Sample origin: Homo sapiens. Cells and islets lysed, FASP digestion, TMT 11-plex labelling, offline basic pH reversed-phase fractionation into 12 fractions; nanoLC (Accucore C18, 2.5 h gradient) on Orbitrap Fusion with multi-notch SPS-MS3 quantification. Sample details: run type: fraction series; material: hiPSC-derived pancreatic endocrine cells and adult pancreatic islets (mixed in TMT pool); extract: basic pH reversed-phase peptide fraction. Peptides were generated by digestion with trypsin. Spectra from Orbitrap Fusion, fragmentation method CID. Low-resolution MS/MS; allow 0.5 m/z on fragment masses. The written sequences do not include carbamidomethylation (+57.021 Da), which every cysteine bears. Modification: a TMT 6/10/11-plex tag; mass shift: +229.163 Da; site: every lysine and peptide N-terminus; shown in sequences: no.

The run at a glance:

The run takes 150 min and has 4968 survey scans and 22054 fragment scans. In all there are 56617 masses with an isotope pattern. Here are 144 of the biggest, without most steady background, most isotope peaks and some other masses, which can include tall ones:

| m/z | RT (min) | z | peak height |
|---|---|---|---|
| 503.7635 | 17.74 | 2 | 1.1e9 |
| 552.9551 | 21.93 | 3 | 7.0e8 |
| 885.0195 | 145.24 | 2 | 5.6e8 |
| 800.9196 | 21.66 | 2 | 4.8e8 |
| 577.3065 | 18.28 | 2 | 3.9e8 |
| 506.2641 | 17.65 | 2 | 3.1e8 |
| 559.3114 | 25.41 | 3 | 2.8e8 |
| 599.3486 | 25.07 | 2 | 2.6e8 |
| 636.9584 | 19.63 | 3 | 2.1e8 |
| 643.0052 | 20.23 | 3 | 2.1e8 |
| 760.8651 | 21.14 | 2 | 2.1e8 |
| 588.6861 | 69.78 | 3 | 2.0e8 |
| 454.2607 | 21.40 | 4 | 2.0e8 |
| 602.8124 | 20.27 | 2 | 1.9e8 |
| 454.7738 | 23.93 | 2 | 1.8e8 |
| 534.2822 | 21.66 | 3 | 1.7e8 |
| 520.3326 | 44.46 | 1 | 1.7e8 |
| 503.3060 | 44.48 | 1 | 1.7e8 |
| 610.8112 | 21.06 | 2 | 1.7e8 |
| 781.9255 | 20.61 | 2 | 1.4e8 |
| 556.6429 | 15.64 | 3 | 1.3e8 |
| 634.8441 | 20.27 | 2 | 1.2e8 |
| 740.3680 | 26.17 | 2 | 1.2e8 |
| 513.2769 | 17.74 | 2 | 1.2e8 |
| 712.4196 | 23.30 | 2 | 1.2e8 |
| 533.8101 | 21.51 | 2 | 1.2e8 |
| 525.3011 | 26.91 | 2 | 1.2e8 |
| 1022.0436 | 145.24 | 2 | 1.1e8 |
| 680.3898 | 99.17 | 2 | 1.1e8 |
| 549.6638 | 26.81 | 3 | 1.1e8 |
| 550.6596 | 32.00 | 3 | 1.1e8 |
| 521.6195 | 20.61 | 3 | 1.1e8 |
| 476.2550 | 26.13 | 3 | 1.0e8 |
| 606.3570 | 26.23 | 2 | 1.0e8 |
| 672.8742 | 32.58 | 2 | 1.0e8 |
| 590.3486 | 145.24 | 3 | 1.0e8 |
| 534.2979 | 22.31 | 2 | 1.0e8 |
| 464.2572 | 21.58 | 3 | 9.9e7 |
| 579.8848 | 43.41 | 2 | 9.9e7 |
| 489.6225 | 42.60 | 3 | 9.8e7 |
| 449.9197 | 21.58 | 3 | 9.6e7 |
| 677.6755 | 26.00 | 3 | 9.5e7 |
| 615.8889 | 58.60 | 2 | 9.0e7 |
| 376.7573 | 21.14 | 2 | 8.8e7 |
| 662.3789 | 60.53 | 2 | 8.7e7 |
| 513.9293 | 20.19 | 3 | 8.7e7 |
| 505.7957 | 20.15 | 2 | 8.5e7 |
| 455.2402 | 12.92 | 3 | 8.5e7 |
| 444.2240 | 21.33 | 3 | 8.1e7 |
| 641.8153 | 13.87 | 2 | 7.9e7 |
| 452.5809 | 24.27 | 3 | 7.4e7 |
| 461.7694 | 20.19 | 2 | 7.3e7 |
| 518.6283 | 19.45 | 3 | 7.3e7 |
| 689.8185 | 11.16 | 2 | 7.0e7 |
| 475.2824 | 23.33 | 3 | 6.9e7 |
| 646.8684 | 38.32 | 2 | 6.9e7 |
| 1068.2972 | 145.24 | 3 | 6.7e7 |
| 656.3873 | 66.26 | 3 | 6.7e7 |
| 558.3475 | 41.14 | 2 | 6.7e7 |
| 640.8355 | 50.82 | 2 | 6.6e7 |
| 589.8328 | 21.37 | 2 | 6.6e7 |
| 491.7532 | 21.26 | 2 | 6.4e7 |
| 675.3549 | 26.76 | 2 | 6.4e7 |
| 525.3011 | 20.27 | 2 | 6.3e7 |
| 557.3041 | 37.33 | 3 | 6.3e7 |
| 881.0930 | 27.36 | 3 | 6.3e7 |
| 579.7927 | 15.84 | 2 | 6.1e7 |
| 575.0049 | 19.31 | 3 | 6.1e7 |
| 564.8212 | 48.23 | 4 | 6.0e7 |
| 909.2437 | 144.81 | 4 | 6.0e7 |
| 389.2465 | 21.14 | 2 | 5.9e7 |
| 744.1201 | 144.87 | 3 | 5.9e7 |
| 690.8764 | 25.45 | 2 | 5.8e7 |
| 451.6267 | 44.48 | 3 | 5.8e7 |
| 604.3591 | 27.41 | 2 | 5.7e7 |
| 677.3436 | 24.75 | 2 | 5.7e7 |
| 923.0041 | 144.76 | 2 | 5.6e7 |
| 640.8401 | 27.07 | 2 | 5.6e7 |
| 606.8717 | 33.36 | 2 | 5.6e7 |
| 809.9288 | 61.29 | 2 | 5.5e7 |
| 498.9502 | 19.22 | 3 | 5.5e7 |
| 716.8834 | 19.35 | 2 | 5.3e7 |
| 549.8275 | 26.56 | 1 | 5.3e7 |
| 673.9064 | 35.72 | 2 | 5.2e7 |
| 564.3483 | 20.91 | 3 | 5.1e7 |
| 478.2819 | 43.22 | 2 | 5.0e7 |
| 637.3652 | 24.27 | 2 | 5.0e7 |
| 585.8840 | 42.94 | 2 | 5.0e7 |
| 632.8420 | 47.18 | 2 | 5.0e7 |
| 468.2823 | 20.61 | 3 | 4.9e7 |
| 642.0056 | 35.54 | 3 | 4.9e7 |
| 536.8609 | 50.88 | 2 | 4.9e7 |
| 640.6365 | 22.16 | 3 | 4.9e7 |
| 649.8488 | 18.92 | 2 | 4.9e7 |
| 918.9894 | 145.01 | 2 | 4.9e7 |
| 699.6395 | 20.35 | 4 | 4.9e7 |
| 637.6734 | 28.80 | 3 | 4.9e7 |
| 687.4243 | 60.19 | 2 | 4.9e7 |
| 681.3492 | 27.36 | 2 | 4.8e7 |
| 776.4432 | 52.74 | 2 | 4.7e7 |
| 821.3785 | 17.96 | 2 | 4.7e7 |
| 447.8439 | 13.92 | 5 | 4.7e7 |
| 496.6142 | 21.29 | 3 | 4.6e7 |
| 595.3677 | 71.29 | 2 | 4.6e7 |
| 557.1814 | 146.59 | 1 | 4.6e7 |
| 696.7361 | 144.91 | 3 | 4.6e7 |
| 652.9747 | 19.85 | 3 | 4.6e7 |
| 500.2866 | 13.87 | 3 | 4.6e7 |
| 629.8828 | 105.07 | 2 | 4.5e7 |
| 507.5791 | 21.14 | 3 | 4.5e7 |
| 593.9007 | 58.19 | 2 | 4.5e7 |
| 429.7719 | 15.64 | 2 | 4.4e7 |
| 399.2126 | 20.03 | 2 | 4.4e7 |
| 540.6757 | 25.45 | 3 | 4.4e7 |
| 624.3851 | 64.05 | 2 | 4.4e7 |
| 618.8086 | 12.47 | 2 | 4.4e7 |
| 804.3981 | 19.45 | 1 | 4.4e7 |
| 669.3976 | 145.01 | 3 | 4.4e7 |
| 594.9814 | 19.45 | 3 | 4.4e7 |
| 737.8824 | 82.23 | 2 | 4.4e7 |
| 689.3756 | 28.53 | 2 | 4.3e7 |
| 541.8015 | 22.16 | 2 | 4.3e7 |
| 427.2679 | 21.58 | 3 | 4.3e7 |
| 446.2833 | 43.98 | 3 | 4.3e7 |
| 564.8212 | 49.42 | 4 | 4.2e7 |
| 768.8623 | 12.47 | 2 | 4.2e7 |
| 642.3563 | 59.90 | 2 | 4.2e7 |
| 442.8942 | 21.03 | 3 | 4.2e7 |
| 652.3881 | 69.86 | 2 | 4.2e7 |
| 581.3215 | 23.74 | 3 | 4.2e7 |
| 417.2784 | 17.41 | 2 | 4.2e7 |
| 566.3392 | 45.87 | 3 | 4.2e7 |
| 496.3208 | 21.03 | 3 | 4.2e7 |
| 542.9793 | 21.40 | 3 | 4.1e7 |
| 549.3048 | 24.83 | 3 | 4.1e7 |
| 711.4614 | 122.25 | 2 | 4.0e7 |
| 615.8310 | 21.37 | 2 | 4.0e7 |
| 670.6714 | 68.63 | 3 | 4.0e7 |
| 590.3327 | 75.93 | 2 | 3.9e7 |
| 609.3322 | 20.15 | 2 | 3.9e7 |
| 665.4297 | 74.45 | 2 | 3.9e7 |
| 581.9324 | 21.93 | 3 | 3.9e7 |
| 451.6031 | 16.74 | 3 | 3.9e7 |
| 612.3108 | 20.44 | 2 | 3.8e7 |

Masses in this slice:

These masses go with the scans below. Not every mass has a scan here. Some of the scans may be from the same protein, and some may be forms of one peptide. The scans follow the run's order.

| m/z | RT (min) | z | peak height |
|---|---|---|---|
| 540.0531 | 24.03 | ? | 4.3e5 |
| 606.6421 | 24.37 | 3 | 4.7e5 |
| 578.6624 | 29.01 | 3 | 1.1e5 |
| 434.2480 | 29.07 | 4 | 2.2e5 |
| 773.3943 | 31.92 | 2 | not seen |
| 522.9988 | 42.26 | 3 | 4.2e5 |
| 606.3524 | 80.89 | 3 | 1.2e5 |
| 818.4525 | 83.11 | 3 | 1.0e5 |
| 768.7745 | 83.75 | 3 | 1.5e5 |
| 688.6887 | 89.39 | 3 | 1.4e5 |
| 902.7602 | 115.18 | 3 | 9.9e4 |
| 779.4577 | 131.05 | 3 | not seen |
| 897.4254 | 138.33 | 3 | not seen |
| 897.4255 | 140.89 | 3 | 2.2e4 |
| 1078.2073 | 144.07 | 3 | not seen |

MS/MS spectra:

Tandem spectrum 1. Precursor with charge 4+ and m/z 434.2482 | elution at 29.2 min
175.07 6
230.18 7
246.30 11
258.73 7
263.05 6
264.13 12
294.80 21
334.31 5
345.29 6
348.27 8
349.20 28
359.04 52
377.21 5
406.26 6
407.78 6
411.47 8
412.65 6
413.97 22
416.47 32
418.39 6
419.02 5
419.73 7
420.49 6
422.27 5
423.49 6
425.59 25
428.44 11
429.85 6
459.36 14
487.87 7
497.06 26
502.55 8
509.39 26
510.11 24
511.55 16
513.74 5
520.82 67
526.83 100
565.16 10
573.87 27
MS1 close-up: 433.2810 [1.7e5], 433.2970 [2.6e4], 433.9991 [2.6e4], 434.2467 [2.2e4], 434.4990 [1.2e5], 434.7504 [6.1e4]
Proposed sequence: SRDEWDKLAR
Confidence: probable, 90%
Lower-ranked matches: none in contention
Assigned peaks: 175.07 -> y1 | 246.30 -> y2 | 294.80 -> b3++ | 359.04 -> y3 or y4++ | 416.47 -> y5++ | 459.36 -> b7+++ | 497.06 -> b8+++ | 509.39 -> y6++ | 510.11 -> b6++ | 520.82 -> b9+++ | 573.87 -> y7++

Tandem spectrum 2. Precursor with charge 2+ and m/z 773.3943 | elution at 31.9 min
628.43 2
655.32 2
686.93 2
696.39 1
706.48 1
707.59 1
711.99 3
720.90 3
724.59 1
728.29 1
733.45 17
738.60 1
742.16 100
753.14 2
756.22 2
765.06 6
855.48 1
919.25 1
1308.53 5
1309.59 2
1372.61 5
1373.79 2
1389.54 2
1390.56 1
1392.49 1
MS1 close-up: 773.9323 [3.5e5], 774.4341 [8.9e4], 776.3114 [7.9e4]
Proposed sequence: TYGCELCGK
Confidence: possible, 60%
Lower-ranked matches: none in contention
Assigned peaks: -

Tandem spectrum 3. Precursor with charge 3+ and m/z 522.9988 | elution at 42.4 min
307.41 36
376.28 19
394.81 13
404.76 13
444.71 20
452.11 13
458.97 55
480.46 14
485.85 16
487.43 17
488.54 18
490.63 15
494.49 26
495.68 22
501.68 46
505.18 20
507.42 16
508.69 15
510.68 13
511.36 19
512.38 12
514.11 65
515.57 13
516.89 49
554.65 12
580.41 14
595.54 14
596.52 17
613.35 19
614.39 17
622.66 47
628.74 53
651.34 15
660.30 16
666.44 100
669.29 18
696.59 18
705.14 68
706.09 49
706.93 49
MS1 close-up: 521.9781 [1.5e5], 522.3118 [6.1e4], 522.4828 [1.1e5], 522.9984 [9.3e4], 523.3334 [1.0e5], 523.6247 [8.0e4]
Proposed sequence: KLSEAGFK
Confidence: probable, 95%
Lower-ranked matches: none in contention
Assigned peaks: 376.28 -> y1 | 458.97 -> b4++ | 494.49 -> b5++ | 580.41 -> y3 | 596.52 -> b7++ | 651.34 -> y4

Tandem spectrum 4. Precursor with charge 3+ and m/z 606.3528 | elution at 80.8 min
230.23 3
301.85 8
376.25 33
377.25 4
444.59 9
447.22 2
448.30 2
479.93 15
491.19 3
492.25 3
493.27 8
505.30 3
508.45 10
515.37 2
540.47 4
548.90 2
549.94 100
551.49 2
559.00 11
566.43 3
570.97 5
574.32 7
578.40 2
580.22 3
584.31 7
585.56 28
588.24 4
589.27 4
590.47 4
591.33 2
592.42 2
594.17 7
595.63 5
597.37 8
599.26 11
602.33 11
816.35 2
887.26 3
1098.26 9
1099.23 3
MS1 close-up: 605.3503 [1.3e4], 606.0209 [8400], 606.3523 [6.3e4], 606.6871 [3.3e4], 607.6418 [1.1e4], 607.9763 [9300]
Proposed sequence: ISDTGLAAGTVPEK
Confidence: probable, 90%
Lower-ranked matches: none in contention
Assigned peaks: 301.85 -> y3++ | 376.25 -> y1 | 377.25 -> y1 13C | 444.59 -> b7++ | 479.93 -> b8++ | 505.30 -> y2 | 508.45 -> b9++ | 548.90 -> y9-H2O++ | 549.94 -> b10-H2O++ | 559.00 -> b10++ | 584.31 -> y3-H2O | 599.26 -> b11-H2O++ | 602.33 -> y3 | 816.35 -> b6

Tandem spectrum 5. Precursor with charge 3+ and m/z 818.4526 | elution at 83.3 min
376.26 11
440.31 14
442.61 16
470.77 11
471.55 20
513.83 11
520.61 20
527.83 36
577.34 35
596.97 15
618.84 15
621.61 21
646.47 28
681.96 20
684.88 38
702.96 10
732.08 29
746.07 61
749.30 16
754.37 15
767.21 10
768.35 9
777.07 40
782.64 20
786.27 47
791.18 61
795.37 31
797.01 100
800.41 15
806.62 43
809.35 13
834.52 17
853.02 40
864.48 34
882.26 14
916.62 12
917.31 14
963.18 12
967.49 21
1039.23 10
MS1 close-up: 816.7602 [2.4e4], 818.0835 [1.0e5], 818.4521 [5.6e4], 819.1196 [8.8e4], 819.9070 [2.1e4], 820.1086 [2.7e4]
Proposed sequence: RQSYDISIVAQVDQTGSK
Confidence: confident, 99%
Lower-ranked matches: none in contention
Assigned peaks: 376.26 -> y1 | 440.31 -> b5++ | 520.61 -> y3 | 596.97 -> b8++ | 621.61 -> y4 | 646.47 -> b9++ | 681.96 -> b10++ | 746.07 -> b11++ | 749.30 -> y5 | 795.37 -> b12++ | 853.02 -> b13++ | 864.48 -> y6 | 917.31 -> b14++ | 967.49 -> b15++

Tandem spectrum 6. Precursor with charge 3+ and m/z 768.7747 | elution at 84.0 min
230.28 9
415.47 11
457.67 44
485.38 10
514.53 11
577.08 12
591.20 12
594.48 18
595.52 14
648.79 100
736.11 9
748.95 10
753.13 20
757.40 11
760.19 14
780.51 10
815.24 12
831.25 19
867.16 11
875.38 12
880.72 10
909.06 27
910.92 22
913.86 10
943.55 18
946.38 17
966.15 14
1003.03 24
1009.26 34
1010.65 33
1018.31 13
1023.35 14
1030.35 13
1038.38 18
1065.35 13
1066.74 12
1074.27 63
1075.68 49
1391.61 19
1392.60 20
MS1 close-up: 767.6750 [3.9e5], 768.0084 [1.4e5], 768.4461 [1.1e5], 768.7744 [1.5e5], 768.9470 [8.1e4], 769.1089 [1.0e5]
Proposed sequence: ALAAKPGLDTYSLGGGGAAR
Confidence: confident, 99%
Lower-ranked matches: none in contention
Assigned peaks: 457.67 -> b5++ | 485.38 -> b3 | 591.20 -> b8++ | 648.79 -> b9++ | 780.51 -> b11++ | 875.38 -> y16++ | 880.72 -> b13++ | 909.06 -> b14++ | 910.92 -> y17++ | 946.38 -> y18++ | 966.15 -> b16++ | 1003.03 -> y19++ | 1009.26 -> y11 | 1010.65 -> b6 | 1030.35 -> b18++ | 1065.35 -> b19++ | 1391.61 -> y15 | 1392.60 -> y15 13C

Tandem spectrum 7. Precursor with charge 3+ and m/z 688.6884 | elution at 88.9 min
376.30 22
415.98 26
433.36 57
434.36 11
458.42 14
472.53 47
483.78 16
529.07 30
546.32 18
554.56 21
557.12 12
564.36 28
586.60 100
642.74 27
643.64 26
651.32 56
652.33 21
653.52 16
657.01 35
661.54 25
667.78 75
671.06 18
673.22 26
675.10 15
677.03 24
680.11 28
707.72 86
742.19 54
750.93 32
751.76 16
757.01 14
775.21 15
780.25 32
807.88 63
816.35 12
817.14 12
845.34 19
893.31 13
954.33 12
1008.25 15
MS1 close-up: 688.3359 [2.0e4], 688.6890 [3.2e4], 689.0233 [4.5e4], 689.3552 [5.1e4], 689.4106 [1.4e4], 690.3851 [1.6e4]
Proposed sequence: NSDM[Oxidation]HLLDLESMGK
Confidence: confident, 99%
Lower-ranked matches: none in contention
Assigned peaks: 376.30 -> y1 | 415.98 -> b5++ | 433.36 -> y2 | 434.36 -> y2 13C | 472.53 -> b6++ | 529.07 -> b7++ | 546.32 -> b3 | 564.36 -> y3 | 586.60 -> b8++ | 642.74 -> b9++ | 651.32 -> y4 | 652.33 -> y4 13C | 707.72 -> b10++ | 750.93 -> b11++ | 780.25 -> y5 | 816.35 -> b12++

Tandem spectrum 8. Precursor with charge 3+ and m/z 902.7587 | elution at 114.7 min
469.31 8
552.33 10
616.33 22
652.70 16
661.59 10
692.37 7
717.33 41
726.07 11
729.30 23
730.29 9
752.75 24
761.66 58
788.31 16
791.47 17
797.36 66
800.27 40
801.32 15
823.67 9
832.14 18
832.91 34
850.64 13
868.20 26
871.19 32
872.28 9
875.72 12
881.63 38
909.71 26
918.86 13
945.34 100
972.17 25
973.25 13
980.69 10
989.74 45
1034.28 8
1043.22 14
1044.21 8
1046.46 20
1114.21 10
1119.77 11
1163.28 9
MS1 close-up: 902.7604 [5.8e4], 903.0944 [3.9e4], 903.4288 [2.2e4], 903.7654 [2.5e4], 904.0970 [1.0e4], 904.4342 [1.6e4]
Proposed sequence: SFVEVNEEGTEAAAATAAIM[Oxidation]MM[Dioxidation]R
Confidence: possible, 40%
Lower-ranked matches: SFVEVNEEGTEAAAATAAIM[Oxidation]M[Dioxidation]MR (unlikely, 35%); SFVEVNEEGTEAAAATAAIMM[Oxidation]M[Dioxidation]R (unlikely, 15%)
Assigned peaks, taking the likeliest candidate: 469.31 -> y3 | 616.33 -> y4 | 692.37 -> b4 | 726.07 -> b11++ | 729.30 -> y5 | 730.29 -> y5 13C | 761.66 -> b12++ | 791.47 -> b5 | 797.36 -> b13++ | 800.27 -> y6 | 801.32 -> y6 13C | 868.20 -> b15++ | 871.19 -> y7 | 872.28 -> y7 13C | 918.86 -> b16++ | 972.17 -> y8 | 973.25 -> y8 13C | 980.69 -> b18-H2O++ | 989.74 -> b18++ | 1034.28 -> b7 | 1043.22 -> y9 | 1044.21 -> y9 13C | 1046.46 -> b19++ | 1119.77 -> b20++

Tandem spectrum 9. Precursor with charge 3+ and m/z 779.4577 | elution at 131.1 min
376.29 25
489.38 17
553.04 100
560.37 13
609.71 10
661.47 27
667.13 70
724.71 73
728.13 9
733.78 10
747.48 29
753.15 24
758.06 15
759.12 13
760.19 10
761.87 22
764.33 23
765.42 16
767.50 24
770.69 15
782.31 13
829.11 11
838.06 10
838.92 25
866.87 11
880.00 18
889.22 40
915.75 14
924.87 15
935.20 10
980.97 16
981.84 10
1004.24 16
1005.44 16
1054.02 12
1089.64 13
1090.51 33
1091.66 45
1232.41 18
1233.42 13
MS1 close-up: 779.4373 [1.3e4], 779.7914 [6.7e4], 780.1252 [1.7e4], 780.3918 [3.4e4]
Proposed sequence: STIKTDLDDDITALK
Confidence: possible, 60%
Lower-ranked matches: RM[Oxidation]EANTQKEITALK (possible, 40%)
Assigned peaks, taking the likeliest candidate: 376.29 -> y1 | 489.38 -> y2 | 553.04 -> b6++ | 560.37 -> y3 or y8++ | 609.71 -> b7++ | 661.47 -> y4 | 667.13 -> b8++ | 724.71 -> y11++ or b9++ | 782.31 -> b10++ | 838.92 -> b11++ | 880.00 -> b12-H2O++ | 889.22 -> b12++ or y6 | 924.87 -> b13++ | 980.97 -> b14++ | 1232.41 -> y9 | 1233.42 -> y9 13C

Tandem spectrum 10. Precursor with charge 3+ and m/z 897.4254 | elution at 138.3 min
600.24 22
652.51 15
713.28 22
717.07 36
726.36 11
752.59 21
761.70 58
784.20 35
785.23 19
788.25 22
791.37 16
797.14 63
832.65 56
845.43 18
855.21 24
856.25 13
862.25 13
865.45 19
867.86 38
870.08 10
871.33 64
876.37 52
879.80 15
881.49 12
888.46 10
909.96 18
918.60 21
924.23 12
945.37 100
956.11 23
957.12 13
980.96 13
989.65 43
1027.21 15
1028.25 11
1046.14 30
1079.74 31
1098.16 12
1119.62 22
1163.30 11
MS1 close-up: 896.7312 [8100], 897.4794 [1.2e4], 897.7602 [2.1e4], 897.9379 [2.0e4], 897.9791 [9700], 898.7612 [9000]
Proposed sequence: SFVEVNEEGTEAAAATAAIM[Oxidation]MM[Oxidation]R
Confidence: possible, 40%
Lower-ranked matches: SFVEVNEEGTEAAAATAAIM[Oxidation]M[Oxidation]MR (unlikely, 35%); SFVEVNEEGTEAAAATAAIMM[Oxidation]M[Oxidation]R (unlikely, 15%)
Assigned peaks, taking the likeliest candidate: 600.24 -> y4 | 713.28 -> y5 | 761.70 -> b12++ | 784.20 -> y6 | 785.23 -> y6 13C | 791.37 -> b5 | 797.14 -> b13++ | 832.65 -> b14++ | 855.21 -> y7 | 856.25 -> y7 13C | 867.86 -> b15++ | 888.46 -> b6-NH3 | 918.60 -> b16++ | 989.65 -> b18++ | 1027.21 -> y9 | 1028.25 -> y9 13C | 1046.14 -> b19++ | 1119.62 -> b20++ | 1163.30 -> b8

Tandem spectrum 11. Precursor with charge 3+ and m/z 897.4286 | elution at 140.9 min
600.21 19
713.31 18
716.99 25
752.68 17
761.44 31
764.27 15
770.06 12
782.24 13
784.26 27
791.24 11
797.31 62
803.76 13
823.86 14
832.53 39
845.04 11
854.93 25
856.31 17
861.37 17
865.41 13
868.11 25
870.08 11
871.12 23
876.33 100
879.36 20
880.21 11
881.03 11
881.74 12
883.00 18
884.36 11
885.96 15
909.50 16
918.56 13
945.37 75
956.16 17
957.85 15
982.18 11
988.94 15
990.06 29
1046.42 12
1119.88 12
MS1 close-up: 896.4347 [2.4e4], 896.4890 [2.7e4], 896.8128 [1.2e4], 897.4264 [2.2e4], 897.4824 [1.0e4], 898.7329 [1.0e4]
Proposed sequence: SFVEVNEEGTEAAAATAAIM[Oxidation]MM[Oxidation]R
Confidence: unlikely, 30%
Lower-ranked matches: SFVEVNEEGTEAAAATAAIM[Oxidation]M[Oxidation]MR (unlikely, 30%); SFVEVNEEGTEAAAATAAIMM[Oxidation]M[Oxidation]R (unlikely, 25%)
Assigned peaks, taking the likeliest candidate: 600.21 -> y4 | 713.31 -> y5 | 761.44 -> b12++ | 764.27 -> y15++ | 784.26 -> y6 | 791.24 -> b5 | 797.31 -> b13++ | 832.53 -> b14++ | 868.11 -> b15++ | 918.56 -> b16++ | 956.16 -> y8

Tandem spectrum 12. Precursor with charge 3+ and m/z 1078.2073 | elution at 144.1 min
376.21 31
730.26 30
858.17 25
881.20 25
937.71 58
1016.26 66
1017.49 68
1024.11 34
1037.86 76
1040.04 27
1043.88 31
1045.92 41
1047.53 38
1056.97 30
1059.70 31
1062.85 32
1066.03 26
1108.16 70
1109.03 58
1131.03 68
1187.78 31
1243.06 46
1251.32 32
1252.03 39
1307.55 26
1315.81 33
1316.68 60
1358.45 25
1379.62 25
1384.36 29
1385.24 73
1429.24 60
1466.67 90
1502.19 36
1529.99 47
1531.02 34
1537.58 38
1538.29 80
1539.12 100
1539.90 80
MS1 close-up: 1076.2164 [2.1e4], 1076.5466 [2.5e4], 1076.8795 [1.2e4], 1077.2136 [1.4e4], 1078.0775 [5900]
Proposed sequence: no confident match

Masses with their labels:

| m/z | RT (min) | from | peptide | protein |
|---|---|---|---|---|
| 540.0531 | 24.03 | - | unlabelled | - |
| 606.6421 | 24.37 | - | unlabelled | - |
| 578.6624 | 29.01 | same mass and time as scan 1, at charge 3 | SRDEWDKLAR | AMPD2 |
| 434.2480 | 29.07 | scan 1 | SRDEWDKLAR | AMPD2 |
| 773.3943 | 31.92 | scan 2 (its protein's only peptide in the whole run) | TYGCELCGK (uncertain) | ZBTB16, if the peptide is right (rests on one peptide) |
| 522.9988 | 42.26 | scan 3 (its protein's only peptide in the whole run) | KLSEAGFK | WDR47 (rests on one peptide) |
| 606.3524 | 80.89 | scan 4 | ISDTGLAAGTVPEK | KDM3B |
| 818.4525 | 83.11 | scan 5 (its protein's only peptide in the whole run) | RQSYDISIVAQVDQTGSK | CARM1 (rests on one peptide) |
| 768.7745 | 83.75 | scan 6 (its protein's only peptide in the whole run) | ALAAKPGLDTYSLGGGGAAR | NAGLU (rests on one peptide) |
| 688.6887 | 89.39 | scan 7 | NSDM[Oxidation]HLLDLESMGK | RABGAP1 |
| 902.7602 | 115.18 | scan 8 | SFVEVNEEGTEAAAATAAIM[Oxidation]MM[Dioxidation]R (site uncertain) | SERPINB6 |
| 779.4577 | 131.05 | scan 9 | STIKTDLDDDITALK (uncertain) | CDC73, if the peptide is right |
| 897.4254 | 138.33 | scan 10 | SFVEVNEEGTEAAAATAAIM[Oxidation]MM[Oxidation]R (site uncertain) | SERPINB6 |
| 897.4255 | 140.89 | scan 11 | SFVEVNEEGTEAAAATAAIM[Oxidation]MM[Oxidation]R (site uncertain) | SERPINB6 |
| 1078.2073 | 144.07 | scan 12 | unlabelled | - |